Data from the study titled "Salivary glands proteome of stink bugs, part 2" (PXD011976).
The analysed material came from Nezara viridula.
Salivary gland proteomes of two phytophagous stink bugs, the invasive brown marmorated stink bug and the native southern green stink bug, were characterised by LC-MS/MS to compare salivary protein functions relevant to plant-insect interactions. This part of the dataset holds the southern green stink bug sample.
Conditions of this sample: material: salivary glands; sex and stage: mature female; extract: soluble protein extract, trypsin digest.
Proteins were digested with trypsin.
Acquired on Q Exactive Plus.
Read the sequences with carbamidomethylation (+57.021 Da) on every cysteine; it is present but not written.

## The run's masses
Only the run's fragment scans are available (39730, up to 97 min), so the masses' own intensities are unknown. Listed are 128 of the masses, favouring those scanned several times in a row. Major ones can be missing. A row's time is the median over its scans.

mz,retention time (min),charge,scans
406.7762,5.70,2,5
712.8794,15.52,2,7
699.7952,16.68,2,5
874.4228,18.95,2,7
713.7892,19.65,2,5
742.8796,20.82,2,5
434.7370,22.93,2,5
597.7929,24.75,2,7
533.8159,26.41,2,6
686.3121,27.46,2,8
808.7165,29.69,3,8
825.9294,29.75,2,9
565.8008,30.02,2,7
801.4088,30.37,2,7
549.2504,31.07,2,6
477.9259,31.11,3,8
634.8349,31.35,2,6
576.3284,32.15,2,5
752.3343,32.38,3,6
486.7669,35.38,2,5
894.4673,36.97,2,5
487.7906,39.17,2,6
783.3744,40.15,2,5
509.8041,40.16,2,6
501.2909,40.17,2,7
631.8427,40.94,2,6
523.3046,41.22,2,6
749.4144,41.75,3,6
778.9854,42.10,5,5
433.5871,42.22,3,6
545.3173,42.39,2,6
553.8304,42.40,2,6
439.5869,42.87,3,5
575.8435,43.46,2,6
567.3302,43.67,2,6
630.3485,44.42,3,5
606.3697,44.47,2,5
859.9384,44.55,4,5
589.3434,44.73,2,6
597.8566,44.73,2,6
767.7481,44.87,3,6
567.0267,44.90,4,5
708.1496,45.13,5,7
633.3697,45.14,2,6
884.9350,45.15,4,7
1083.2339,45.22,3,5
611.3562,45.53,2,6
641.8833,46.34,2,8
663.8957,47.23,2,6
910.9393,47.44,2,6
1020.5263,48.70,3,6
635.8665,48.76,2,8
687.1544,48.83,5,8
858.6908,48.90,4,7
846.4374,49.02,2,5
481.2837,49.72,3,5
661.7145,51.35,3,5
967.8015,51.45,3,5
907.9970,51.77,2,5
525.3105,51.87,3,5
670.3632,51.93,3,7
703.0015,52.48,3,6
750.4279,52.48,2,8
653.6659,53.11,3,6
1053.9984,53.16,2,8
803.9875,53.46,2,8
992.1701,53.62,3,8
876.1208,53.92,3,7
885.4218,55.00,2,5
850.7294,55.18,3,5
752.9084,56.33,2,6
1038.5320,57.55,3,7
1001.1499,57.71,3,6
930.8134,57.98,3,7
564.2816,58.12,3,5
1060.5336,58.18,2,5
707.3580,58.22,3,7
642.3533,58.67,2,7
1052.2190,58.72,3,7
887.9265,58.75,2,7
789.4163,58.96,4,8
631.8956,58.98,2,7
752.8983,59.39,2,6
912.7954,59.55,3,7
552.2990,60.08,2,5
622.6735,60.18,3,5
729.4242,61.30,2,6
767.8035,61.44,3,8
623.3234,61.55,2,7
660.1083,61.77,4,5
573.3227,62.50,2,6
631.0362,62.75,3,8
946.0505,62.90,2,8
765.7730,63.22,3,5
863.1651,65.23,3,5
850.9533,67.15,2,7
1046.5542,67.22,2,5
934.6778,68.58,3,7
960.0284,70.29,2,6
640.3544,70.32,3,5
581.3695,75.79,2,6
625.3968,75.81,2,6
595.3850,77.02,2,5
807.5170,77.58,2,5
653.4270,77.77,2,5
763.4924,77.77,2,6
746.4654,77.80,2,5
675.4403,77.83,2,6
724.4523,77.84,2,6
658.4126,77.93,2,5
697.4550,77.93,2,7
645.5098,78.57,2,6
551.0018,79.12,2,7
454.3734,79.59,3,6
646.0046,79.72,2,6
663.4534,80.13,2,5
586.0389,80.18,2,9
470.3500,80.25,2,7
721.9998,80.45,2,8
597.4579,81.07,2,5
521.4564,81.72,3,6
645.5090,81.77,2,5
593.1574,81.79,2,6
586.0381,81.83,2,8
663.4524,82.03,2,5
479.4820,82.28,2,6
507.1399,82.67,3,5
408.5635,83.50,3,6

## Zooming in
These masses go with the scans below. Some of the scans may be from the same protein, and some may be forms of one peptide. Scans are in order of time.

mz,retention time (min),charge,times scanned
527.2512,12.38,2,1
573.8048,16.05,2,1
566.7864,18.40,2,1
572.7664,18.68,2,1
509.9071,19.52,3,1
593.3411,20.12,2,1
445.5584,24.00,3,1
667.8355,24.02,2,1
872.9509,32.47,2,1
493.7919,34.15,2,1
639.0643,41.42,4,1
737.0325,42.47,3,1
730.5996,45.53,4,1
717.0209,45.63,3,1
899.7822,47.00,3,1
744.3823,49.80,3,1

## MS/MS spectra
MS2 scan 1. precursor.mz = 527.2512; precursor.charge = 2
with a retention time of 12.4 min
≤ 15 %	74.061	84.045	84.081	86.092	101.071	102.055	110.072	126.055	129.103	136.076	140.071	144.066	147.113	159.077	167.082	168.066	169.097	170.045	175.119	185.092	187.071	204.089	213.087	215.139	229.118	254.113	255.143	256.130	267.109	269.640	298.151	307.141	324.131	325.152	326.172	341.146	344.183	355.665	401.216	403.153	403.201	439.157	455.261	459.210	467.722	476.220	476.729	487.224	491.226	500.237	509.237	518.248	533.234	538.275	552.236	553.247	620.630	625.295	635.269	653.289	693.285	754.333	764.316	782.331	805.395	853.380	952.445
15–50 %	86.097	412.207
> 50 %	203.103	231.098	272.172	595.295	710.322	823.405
Ions assigned: 175.119: y1, 272.172: y2, 401.216: y3, 538.275: y4, 269.640: y4++, 595.295: y5, 298.151: y5++, 710.322: y6, 355.665: y6++, 823.405: y7, 412.207: y7++, 952.445: y8, 476.729: y8++, 231.098: b2, 344.183: b3, 459.210: b4, 653.289: b6, 782.331: b7, 255.143: y2-NH3, 805.395: y7-H2O, 403.201: y7-H2O++, 467.722: y8-H2O++, 213.087: b2-H2O, 326.172: b3-H2O, 764.316: b7-H2O, 74.061: a1, 203.103: a2, 625.295: a6, 754.333: a7, 518.248: prec-H2O++, 229.118: int. ID, 267.109: int. HE, 324.131: int. GHE, 439.157: int. DGHE, 84.045: immonium E-H2O, 86.097: immonium L/I, 102.055: immonium E, 110.072: immonium H
Peptide: TEIDGHEPR
Reliability: 99%

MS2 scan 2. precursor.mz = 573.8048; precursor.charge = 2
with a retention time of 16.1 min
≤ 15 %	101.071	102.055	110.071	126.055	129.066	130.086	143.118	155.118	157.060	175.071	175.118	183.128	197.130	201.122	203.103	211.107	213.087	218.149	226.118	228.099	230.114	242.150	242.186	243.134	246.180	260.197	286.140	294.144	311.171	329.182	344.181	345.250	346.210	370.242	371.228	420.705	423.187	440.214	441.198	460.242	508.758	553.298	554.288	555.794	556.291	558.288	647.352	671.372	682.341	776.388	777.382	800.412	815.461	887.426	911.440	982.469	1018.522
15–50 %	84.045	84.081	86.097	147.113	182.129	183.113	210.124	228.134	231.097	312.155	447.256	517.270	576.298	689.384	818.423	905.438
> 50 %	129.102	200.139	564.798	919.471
Ions assigned: 147.113: y1, 218.149: y2, 346.210: y3, 447.256: y4, 576.298: y5, 689.384: y6, 818.423: y7, 919.471: y8, 460.242: y8++, 228.134: b2, 329.182: b3, 129.102: y1-H2O, 130.086: y1-NH3, 201.122: y2-NH3, 558.288: y5-H2O, 671.372: y6-H2O, 800.412: y7-H2O, 210.124: b2-H2O, 211.107: b2-NH3, 311.171: b3-H2O, 312.155: b3-NH3, 440.214: b4-H2O, 441.198: b4-NH3, 553.298: b5-H2O, 554.288: b5-NH3, 682.341: b6-H2O, 911.440: b8-H2O, 101.071: a1, 200.139: a2, 564.798: prec-H2O++, 203.103: int. TE-CO, 213.087: int. TE-H2O, 230.114: int. TQ, 231.097: int. TE, 243.134: int. EL, 344.181: int. TEL, 84.045: immonium E-H2O, 84.081: immonium K-NH3, 86.097: immonium L/I, 102.055: immonium E
Peptide: QVTELETQAK
Reliability: 99%

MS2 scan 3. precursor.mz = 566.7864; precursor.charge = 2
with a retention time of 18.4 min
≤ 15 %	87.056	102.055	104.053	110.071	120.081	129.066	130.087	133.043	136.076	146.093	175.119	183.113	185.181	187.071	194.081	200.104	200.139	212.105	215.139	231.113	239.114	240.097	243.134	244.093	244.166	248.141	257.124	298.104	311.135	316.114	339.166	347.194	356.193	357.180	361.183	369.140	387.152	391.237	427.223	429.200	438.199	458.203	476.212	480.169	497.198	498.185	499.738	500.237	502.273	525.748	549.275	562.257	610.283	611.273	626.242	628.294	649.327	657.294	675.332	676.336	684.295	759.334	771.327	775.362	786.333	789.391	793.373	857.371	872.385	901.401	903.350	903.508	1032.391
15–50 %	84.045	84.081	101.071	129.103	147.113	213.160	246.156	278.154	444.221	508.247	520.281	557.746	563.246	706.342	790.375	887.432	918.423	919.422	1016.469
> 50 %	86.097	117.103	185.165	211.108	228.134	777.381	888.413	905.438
Ions assigned: 147.113: y1, 278.154: y2, 391.237: y3, 520.281: y4, 649.327: y5, 706.342: y6, 777.381: y7, 905.438: y8, 228.134: b2, 356.193: b3, 129.103: y1-H2O, 130.087: y1-NH3, 502.273: y4-H2O, 887.432: y8-H2O, 888.413: y8-NH3, 444.221: y8-H2O++, 1016.469: y9-NH3, 508.247: y9-H2O++, 211.108: b2-NH3, 339.166: b3-NH3, 200.139: a2, 129.066: int. AG, 187.071: int. GE, 200.104: int. QA, 215.139: int. EL-CO, 243.134: int. EL, 257.124: int. QQ, 298.104: int. GEE-H2O, 316.114: int. GEE, 387.152: int. AGEE, 429.200: int. GEEL, 84.045: immonium E-H2O, 84.081: immonium K-NH3, 86.097: immonium L/I, 101.071: immonium Q, 102.055: immonium E, 104.053: immonium M
Peptide: VQQAGEELMK
Reliability: 99%

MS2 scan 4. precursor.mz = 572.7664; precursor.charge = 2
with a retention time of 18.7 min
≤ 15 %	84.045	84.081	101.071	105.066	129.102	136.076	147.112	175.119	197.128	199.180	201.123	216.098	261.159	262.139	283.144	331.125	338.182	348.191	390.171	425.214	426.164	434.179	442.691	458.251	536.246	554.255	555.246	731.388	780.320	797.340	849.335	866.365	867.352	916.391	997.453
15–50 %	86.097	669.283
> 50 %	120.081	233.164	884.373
Ions assigned: 175.119: y1, 338.182: y2, 425.214: y3, 554.255: y4, 669.283: y5, 797.340: y6, 884.373: y7, 442.691: y7++, 997.453: y8, 261.159: b2, 348.191: b3, 536.246: y4-H2O, 780.320: y6-NH3, 390.171: y6-H2O++, 866.365: y7-H2O, 867.352: y7-NH3, 434.179: y7-NH3++, 233.164: a2, 201.123: int. IS, 216.098: int. SQ, 331.125: int. SQD, 84.045: immonium E-H2O, 86.097: immonium L/I, 101.071: immonium Q, 120.081: immonium F, 136.076: immonium Y
Peptide: FISQDESYR
Reliability: 99%

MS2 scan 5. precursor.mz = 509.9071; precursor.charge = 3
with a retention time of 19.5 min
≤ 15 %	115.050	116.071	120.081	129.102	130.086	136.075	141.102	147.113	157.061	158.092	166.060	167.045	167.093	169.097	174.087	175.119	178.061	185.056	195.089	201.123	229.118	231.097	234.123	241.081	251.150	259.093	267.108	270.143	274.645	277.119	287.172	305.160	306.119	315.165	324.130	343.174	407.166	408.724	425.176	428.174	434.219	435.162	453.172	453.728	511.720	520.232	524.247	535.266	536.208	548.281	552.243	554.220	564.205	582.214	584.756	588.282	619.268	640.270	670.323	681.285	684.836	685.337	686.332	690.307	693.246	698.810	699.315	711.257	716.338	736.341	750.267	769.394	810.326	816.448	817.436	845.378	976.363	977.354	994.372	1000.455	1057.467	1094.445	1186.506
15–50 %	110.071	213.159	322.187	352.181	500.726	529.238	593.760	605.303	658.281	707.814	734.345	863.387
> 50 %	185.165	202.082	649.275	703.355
Ions assigned: 175.119: y1, 322.187: y2, 548.281: y4, 274.645: y4++, 605.303: y5, 734.345: y6, 863.387: y7, 1000.455: y8, 500.726: y8++, 1057.467: y9, 529.238: y9++, 1186.506: y10, 593.760: y10++, 658.281: y11++, 707.814: y12++, 213.159: b2, 158.092: y1-NH3, 305.160: y2-NH3, 588.282: y5-NH3, 716.338: y6-H2O, 845.378: y7-H2O, 520.232: y9-H2O++, 584.756: y10-H2O++, 649.275: y11-H2O++, 698.810: y12-H2O++, 185.165: a2, 167.093: int. GH-CO, 195.089: int. GH, 201.123: int. VE-CO, 229.118: int. VE, 231.097: int. EE-CO, 241.081: int. EE-H2O, 259.093: int. EE, 267.108: int. HE, 277.119: int. EF, 306.119: int. EGH-H2O, 324.130: int. EGH, 453.172: int. EEGH, 110.071: immonium H, 120.081: immonium F, 699.315: y12-H2O++ iso1
Peptide: LVEEGHEEGPEFR
Reliability: 99%

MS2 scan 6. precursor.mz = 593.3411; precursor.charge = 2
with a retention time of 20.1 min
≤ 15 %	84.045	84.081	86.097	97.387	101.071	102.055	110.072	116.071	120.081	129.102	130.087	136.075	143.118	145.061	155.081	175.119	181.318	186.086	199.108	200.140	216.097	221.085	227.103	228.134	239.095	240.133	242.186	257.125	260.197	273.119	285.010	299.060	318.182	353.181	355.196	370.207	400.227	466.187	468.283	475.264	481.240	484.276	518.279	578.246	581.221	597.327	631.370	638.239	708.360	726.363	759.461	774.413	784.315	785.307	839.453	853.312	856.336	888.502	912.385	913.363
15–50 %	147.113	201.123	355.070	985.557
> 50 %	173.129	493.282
Ions assigned: 147.113: y1, 260.197: y2, 518.279: y4, 631.370: y5, 759.461: y6, 888.502: y7, 985.557: y8, 493.282: y8++, 201.123: b2, 129.102: y1-H2O, 130.087: y1-NH3, 242.186: y2-H2O, 484.276: y8-H2O++, 173.129: a2, 199.108: int. PE-CO, 227.103: int. PE, 355.196: int. PEK, 468.283: int. PEKI, 597.327: int. PEKIE, 726.363: int. PEKIEE, 84.045: immonium E-H2O, 84.081: immonium K-NH3, 86.097: immonium L/I, 102.055: immonium E
Peptide: TVPEKIEEIK
Reliability: 99%

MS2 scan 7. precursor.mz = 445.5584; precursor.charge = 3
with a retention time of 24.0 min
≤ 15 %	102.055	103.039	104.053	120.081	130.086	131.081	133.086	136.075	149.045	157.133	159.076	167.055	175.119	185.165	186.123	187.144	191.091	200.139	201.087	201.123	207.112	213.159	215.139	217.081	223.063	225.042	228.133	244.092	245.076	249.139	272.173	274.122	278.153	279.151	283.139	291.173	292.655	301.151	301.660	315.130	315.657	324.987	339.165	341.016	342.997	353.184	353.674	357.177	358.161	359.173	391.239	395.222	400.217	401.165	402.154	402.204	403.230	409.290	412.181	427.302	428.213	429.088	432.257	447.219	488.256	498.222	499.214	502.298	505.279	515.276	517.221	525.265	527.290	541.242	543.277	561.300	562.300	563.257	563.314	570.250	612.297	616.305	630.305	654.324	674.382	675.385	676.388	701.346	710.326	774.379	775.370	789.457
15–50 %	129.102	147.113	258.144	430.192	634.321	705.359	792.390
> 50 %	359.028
Ions assigned: 147.113: y1, 278.153: y2, 391.239: y3, 505.279: y4, 634.321: y5, 705.359: y6, 353.184: y6++, 792.390: y7, 186.123: b2, 301.151: b3, 430.192: b4, 543.277: b5, 630.305: b6, 315.657: b6++, 701.346: b7, 129.102: y1-H2O, 130.086: y1-NH3, 488.256: y4-NH3, 616.305: y5-H2O, 774.379: y7-H2O, 775.370: y7-NH3, 283.139: b3-H2O, 412.181: b4-H2O, 525.265: b5-H2O, 612.297: b6-H2O, 315.130: int. AEN, 339.165: int. ENL-H2O, 357.177: int. ENL, 358.161: int. DEI, 359.173: int. NLM, 428.213: int. AENL, 102.055: immonium E, 104.053: immonium M
Peptide: GKDEISAENLMK
Reliability: 99%

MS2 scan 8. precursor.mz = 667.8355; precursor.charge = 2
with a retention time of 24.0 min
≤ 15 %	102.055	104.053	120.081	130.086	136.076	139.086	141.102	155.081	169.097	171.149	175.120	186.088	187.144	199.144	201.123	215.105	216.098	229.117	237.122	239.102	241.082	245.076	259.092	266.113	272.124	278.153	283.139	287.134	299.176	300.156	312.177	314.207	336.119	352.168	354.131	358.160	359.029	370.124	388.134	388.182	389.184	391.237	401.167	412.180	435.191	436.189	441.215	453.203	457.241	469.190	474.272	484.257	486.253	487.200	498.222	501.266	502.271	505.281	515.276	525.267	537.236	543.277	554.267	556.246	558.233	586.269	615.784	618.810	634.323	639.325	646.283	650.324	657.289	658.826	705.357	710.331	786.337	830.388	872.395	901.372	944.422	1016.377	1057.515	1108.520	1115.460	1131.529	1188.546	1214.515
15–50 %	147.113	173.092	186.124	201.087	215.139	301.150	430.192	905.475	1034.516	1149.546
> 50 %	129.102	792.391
The same neutral mass as scan 7, in a different charge state and at about the same time. The peaks in common include scan 7's b5, y1, y2, y3, y4, y5, y6 and y7.
Ions assigned: 147.113: y1, 278.153: y2, 391.237: y3, 505.281: y4, 634.323: y5, 705.357: y6, 792.391: y7, 905.475: y8, 1034.516: y9, 1149.546: y10, 639.325: y11++, 186.124: b2, 301.150: b3, 430.192: b4, 543.277: b5, 830.388: b8, 1057.515: b10, 1188.546: b11, 129.102: y1-H2O, 130.086: y1-NH3, 388.182: y7-NH3++, 1131.529: y10-H2O, 169.097: b2-NH3, 283.139: b3-H2O, 412.180: b4-H2O, 525.267: b5-H2O, 586.269: b11-NH3++, 658.826: prec-H2O++, 173.092: int. AE-CO, 201.087: int. AE, 201.123: int. IS, 245.076: int. DE, 358.160: int. DEI, 486.253: int. KDEI, 102.055: immonium E, 104.053: immonium M
Peptide: GKDEISAENLMK
Reliability: 99%

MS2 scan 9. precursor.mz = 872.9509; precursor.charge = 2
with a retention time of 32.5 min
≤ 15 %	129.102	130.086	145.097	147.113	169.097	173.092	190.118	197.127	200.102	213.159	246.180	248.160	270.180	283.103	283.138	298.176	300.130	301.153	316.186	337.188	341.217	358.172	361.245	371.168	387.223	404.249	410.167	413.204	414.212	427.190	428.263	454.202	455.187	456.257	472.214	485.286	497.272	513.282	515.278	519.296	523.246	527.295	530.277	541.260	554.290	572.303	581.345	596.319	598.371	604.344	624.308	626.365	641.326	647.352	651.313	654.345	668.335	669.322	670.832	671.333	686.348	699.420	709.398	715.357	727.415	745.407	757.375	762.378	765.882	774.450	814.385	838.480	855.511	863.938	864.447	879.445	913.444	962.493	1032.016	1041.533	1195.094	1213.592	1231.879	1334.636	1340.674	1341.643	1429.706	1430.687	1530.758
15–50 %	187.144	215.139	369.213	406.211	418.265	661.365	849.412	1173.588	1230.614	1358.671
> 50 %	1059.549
Ions assigned: 147.113: y1, 246.180: y2, 406.211: y3, 519.296: y4, 647.352: y5, 762.378: y6, 849.412: y7, 962.493: y8, 1059.549: y9, 530.277: y9++, 1173.588: y10, 1230.614: y11, 1358.671: y12, 1429.706: y13, 715.357: y13++, 1530.758: y14, 765.882: y14++, 215.139: b2, 316.186: b3, 387.223: b4, 515.278: b5, 572.303: b6, 686.348: b7, 129.102: y1-H2O, 130.086: y1-NH3, 1041.533: y9-H2O, 1213.592: y11-NH3, 1341.643: y12-NH3, 670.832: y12-H2O++, 757.375: y14-NH3++, 197.127: b2-H2O, 298.176: b3-H2O, 369.213: b4-H2O, 497.272: b5-H2O, 554.290: b6-H2O, 668.335: b7-H2O, 669.322: b7-NH3, 187.144: a2, 863.938: prec-H2O++, 145.097: int. TA-CO, 173.092: int. TA, 200.102: int. AQ, 300.130: int. QGN, 358.172: int. TAQG, 371.168: int. AQGN, 413.204: int. PLSD, 541.260: int. PLSDQ, 654.345: int. PLSDQI, 864.447: prec-H2O++ iso1
Peptide: TLTAQGNPLSDQICVK
Reliability: 99%

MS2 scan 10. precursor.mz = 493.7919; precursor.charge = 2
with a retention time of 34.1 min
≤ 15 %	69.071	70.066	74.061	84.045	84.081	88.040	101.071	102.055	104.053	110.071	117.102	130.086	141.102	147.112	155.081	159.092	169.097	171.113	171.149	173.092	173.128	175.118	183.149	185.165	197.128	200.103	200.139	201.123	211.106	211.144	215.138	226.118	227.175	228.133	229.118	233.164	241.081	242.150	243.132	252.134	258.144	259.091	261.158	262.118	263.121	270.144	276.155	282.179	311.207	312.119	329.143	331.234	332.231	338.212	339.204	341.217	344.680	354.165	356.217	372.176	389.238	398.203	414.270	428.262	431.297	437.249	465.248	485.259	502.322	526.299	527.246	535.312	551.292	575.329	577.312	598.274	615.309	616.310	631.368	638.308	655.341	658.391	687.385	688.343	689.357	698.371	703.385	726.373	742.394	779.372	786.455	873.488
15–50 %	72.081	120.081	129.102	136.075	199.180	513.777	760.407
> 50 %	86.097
Ions assigned: 147.112: y1, 276.155: y2, 389.238: y3, 502.322: y4, 631.368: y5, 760.407: y6, 873.488: y7, 437.249: y7++, 227.175: b2, 356.217: b3, 485.259: b4, 129.102: y1-H2O, 130.086: y1-NH3, 258.144: y2-H2O, 742.394: y6-H2O, 199.180: a2, 215.138: int. IE-CO, 241.081: int. EE-H2O, 243.132: int. IE, 259.091: int. EE, 354.165: int. IEE-H2O, 372.176: int. IEE, 84.045: immonium E-H2O, 84.081: immonium K-NH3, 86.097: immonium L/I, 102.055: immonium E
Peptide: LIEELLEK
Reliability: 99%

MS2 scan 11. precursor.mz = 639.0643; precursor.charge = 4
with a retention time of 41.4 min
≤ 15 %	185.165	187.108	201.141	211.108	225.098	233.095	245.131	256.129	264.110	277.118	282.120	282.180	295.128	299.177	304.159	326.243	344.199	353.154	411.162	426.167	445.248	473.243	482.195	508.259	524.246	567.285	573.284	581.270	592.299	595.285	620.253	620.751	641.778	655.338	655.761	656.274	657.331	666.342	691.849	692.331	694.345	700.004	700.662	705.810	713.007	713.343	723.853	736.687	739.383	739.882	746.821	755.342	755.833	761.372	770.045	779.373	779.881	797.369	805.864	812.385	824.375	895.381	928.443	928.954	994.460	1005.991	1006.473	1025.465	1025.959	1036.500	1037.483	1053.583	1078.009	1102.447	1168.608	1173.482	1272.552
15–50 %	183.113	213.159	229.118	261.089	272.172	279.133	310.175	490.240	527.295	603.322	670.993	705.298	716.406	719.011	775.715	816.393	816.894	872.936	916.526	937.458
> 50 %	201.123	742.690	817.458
Ions assigned: 304.159: y2, 490.240: y3, 603.322: y4, 716.406: y5, 817.458: y6, 916.526: y7, 1053.583: y8, 527.295: y8++, 1168.608: y9, 666.342: y10++, 723.853: y11++, 816.393: y13++, 872.936: y14++, 937.458: y15++, 1005.991: y16++, 670.993: y16+++, 700.004: y17+++, 1078.009: y18++, 719.011: y18+++, 742.690: y19+++, 775.715: y20+++, 229.118: b2, 657.331: y10-H2O++, 779.373: y12-NH3++, 928.443: y15-H2O++, 211.108: b2-H2O, 310.175: b3-H2O, 201.123: a2, 225.098: int. SH, 264.110: int. GSH-H2O, 282.120: int. GSH, 353.154: int. AGSH, 411.162: int. GSHE, 779.881: y12-NH3++ iso1, 816.894: y13++ iso1
Peptide: EVVAGSHELGQDYDHVTLLWER
Reliability: 99%

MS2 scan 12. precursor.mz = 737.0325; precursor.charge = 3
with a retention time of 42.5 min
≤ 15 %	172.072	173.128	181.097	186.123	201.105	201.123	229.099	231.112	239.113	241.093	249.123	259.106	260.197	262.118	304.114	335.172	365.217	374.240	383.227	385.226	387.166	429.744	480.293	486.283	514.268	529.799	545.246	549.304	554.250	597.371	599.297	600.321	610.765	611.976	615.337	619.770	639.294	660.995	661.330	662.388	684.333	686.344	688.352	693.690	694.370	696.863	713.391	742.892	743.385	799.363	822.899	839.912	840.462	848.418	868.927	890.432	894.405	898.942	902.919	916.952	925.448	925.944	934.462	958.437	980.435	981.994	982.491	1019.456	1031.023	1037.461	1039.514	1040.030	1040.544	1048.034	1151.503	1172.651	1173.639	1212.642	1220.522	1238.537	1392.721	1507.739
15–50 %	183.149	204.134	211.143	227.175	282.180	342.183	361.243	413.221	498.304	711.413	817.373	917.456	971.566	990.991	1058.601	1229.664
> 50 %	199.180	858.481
Ions assigned: 260.197: y2, 361.243: y3, 498.304: y4, 597.371: y5, 711.413: y6, 858.481: y7, 429.744: y7++, 971.566: y8, 486.283: y8++, 1058.601: y9, 529.799: y9++, 1172.651: y10, 1229.664: y11, 615.337: y11++, 1392.721: y12, 696.863: y12++, 1507.739: y13, 848.418: y15++, 898.942: y16++, 934.462: y17++, 990.991: y18++, 1039.514: y19++, 229.099: b2, 342.183: b3, 413.221: b4, 514.268: b5, 817.373: b8, 980.435: b9, 1037.461: b10, 1151.503: b11, 1238.537: b12, 480.293: y4-H2O, 840.462: y7-H2O, 1212.642: y11-NH3, 688.352: y12-NH3++, 839.912: y15-NH3++, 890.432: y16-NH3++, 925.448: y17-H2O++, 925.944: y17-NH3++, 981.994: y18-H2O++, 982.491: y18-NH3++, 1031.023: y19-NH3++, 684.333: b7-H2O, 799.363: b8-H2O, 1019.456: b10-H2O, 1220.522: b12-H2O, 201.105: a2, 385.226: a4, 172.072: int. GN, 173.128: int. SL-CO, 183.149: int. PL-CO, 201.123: int. SL, 211.143: int. PL, 239.113: int. HT, 262.118: int. FN, 282.180: int. PLA, 304.114: int. STD, 383.227: int. PLAT
Peptide: MPLATSTDYGNSLFNVHTLK
Reliability: 90%
Likely co-fragmented peptide: IIFPSDRDDDKELITIMGK (3+, m/z 736.05): 204.134: y2, 227.175: b2, 335.172: y3, 374.240: b3, 549.304: y5, 662.388: y6

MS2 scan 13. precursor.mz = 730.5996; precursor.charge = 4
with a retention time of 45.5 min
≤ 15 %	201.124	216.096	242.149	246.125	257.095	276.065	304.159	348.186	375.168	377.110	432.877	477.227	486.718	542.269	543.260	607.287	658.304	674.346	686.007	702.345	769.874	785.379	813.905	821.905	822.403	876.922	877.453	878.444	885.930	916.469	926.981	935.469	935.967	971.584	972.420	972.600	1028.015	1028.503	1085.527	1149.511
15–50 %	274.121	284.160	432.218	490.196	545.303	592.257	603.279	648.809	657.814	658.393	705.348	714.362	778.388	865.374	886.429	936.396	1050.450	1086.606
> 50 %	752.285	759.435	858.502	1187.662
Ions assigned: 348.186: y3, 477.227: y4, 592.257: y5, 752.285: y6, 865.374: y7, 936.396: y8, 1050.450: y9, 1149.511: y10, 972.420: b8, 486.718: b8++, 1085.527: b9, 543.260: b9++, 607.287: b10++, 657.814: b11++, 714.362: b12++, 778.388: b13++, 821.905: b14++, 885.930: b15++, 935.469: b16++, 1028.015: b18++, 648.809: b11-H2O++, 705.348: b12-H2O++, 769.874: b13-NH3++, 876.922: b15-H2O++, 216.096: int. QS, 242.149: int. LQ, 276.065: int. CD, 822.403: b14++ iso1, 886.429: b15++ iso1, 935.967: b16++ iso1
Peptide: KHQGFMQDLQTLQSQVNAICDESNK
Reliability: 99%
Likely co-fragmented peptide: LCTDLVTLIQER (2+, m/z 730.89): 274.121: b2, 304.159: y2, 375.168: b3, 432.218: y3, 490.196: b4, 545.303: y4, 603.279: b5, 702.345: b6, 759.435: y6, 858.502: y7, 971.584: y8, 1086.606: y9, 1187.662: y10

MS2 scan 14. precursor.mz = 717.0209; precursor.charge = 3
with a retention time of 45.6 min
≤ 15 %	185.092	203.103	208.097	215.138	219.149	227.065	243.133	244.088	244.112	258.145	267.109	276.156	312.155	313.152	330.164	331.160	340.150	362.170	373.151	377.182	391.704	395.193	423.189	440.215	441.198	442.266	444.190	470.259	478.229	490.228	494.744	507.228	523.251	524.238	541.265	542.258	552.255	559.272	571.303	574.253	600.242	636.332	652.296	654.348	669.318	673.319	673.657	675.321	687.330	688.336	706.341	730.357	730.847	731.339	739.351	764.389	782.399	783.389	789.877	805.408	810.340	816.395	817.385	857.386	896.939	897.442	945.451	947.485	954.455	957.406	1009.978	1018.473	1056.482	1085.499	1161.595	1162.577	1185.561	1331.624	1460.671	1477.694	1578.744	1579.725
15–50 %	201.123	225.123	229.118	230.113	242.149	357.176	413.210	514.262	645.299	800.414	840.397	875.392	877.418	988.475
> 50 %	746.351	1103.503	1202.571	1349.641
Ions assigned: 276.156: y2, 413.210: y3, 514.262: y4, 645.299: y5, 746.351: y6, 875.392: y7, 988.475: y8, 494.744: y8++, 1103.503: y9, 552.255: y9++, 1202.571: y10, 1349.641: y11, 675.321: y11++, 1477.694: y12, 739.351: y12++, 1578.744: y13, 789.877: y13++, 840.397: y14++, 896.939: y15++, 954.455: y16++, 1018.473: y17++, 242.149: b2, 357.176: b3, 470.259: b4, 571.303: b5, 800.414: b7, 947.485: b8, 258.145: y2-H2O, 857.386: y7-H2O, 1085.499: y9-H2O, 1331.624: y11-H2O, 1460.671: y12-NH3, 730.847: y12-NH3++, 945.451: y16-H2O++, 1009.978: y17-NH3++, 225.123: b2-NH3, 340.150: b3-NH3, 654.348: b6-H2O, 782.399: b7-H2O, 783.389: b7-NH3, 442.266: a4, 185.092: int. TT-H2O, 201.123: int. DL-CO, 203.103: int. TT, 215.138: int. LT, 229.118: int. DL, 230.113: int. TQ, 243.133: int. LE, 267.109: int. HE, 312.155: int. DLT-H2O, 313.152: int. TTQ-H2O, 330.164: int. DLT, 331.160: int. TTQ, 362.170: int. FVD, 377.182: int. TQF, 478.229: int. TTQF, 490.228: int. QFVD, 897.442: y15++ iso1
Peptide: IQDLTTQFVDLETMTHEK
Reliability: 99%

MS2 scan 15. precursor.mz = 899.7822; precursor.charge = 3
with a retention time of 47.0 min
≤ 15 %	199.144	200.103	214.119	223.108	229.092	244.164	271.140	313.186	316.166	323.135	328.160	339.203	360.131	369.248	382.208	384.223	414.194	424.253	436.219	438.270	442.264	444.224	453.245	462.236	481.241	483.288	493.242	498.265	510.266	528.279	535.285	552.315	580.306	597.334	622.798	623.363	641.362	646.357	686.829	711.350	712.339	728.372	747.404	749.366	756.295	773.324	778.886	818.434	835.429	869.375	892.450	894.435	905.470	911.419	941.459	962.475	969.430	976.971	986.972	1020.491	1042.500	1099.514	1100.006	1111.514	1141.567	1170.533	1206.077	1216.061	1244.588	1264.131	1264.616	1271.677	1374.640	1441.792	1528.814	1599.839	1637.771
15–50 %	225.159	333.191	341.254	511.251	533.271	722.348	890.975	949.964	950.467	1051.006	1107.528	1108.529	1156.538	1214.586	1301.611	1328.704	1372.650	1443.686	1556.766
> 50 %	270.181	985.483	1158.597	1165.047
Ions assigned: 333.191: y2, 462.236: y3, 533.271: y4, 646.357: y5, 747.404: y6, 818.434: y7, 905.470: y8, 453.245: y8++, 1020.491: y9, 1107.528: y10, 1244.588: y11, 622.798: y11++, 1301.611: y12, 1372.650: y13, 686.829: y13++, 1443.686: y14, 722.348: y14++, 1556.766: y15, 778.886: y15++, 835.429: y16++, 892.450: y17++, 949.964: y18++, 985.483: y19++, 1051.006: y20++, 1165.047: y22++, 1214.586: y23++, 270.181: b3, 369.248: b4, 483.288: b5, 597.334: b6, 728.372: b7, 1141.567: b11, 316.166: y2-NH3, 444.224: y3-H2O, 223.108: y3-NH3++, 941.459: y18-NH3++, 976.971: y19-NH3++, 1042.500: y20-NH3++, 1099.514: y21-NH3++, 1156.538: y22-NH3++, 1206.077: y23-NH3++, 580.306: b6-NH3, 711.350: b7-NH3, 341.254: a4, 199.144: int. VV, 214.119: int. VN, 229.092: int. NN, 313.186: int. VVN, 328.160: int. VNN, 360.131: int. NNM, 384.223: int. AVVN, 950.467: y18++ iso1
Peptide: VAVVNNMADNLIAAGHSDSATIAEWK
Reliability: 99%
Likely co-fragmented peptide: QAASLGLPVNVCFPTPK (2+, m/z 899.98): 200.103: b2, 244.164: y2, 271.140: b3, 442.264: y4, 528.279: b6, 641.362: b7, 749.366: y6, 962.475: y8, 1158.597: y10, 1271.677: y11, 1328.704: y12, 1441.792: y13, 1528.814: y14

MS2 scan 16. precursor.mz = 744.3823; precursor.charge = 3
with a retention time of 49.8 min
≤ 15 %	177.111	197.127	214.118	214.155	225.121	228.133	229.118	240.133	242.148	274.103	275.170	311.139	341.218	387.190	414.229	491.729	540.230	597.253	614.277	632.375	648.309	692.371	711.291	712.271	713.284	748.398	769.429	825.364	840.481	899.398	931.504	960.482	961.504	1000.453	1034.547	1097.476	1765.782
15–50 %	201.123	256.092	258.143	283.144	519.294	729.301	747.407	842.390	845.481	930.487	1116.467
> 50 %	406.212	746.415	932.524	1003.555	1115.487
Ions assigned: 275.170: y2, 406.212: y3, 519.294: y4, 632.375: y5, 746.415: y6, 845.481: y7, 932.524: y8, 1003.555: y9, 242.148: b2, 614.277: b5, 729.301: b6, 842.390: b7, 899.398: b8, 1000.453: b9, 1115.487: b10, 258.143: y2-NH3, 225.121: b2-NH3, 597.253: b5-NH3, 711.291: b6-H2O, 712.271: b6-NH3, 825.364: b7-NH3, 1097.476: b10-H2O, 214.155: a2, 201.123: int. DL-CO, 214.118: int. VN, 228.133: int. NI, 229.118: int. DL, 256.092: int. GTD-H2O, 274.103: int. GTD, 341.218: int. NIL, 414.229: int. SVNI
Peptide: QIENEDLGTDLASVNILMQK
Reliability: 99%

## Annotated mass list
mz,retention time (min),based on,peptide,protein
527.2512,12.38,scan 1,TEIDGHEPR,Spectrin beta chain (A0A9P0E8D2)
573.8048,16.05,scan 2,QVTELETQAK,Spectrin beta chain (A0A9P0E8D2)
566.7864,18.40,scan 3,VQQAGEELMK,Spectrin beta chain (A0A9P0E8D2)
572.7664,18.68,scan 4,FISQDESYR,Spectrin beta chain (A0A9P0E8D2)
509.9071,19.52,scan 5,LVEEGHEEGPEFR,Spectrin beta chain (A0A9P0E8D2)
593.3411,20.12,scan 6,TVPEKIEEIK,Spectrin beta chain (A0A9P0E8D2)
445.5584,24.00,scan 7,GKDEISAENLMK,Spectrin beta chain (A0A9P0E8D2)
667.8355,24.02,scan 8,GKDEISAENLMK,Spectrin beta chain (A0A9P0E8D2)
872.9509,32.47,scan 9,TLTAQGNPLSDQICVK,Spectrin beta chain (A0A9P0E8D2)
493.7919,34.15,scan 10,LIEELLEK,Spectrin beta chain (A0A9P0E8D2)
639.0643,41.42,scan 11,EVVAGSHELGQDYDHVTLLWER,Spectrin beta chain (A0A9P0E8D2)
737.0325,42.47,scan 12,MPLATSTDYGNSLFNVHTLK,Spectrin beta chain (A0A9P0E8D2)
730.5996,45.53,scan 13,KHQGFMQDLQTLQSQVNAICDESNK,Spectrin beta chain (A0A9P0E8D2)
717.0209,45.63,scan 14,IQDLTTQFVDLETMTHEK,Spectrin beta chain (A0A9P0E8D2)
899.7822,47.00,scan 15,VAVVNNMADNLIAAGHSDSATIAEWK,Spectrin beta chain (A0A9P0E8D2)
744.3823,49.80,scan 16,QIENEDLGTDLASVNILMQK,Spectrin beta chain (A0A9P0E8D2)

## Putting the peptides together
- Scans 1, 2, 3, 4, 5, 6, 7, 8, 9, 10, 11, 12, 13, 14, 15 and 16: 15 peptides of Spectrin beta chain (NEZAVI_LOCUS1496, A0A9P0E8D2). These scans cover residues 1295-1303, 1332-1341, 1354-1371, 1401-1420, 1434-1443, 1448-1457, 1505-1524, 1532-1540, 1551-1563, 1565-1572, 1620-1631, 1656-1671, 1717-1738, 1754-1779 and 1844-1868 of its 2382 residues.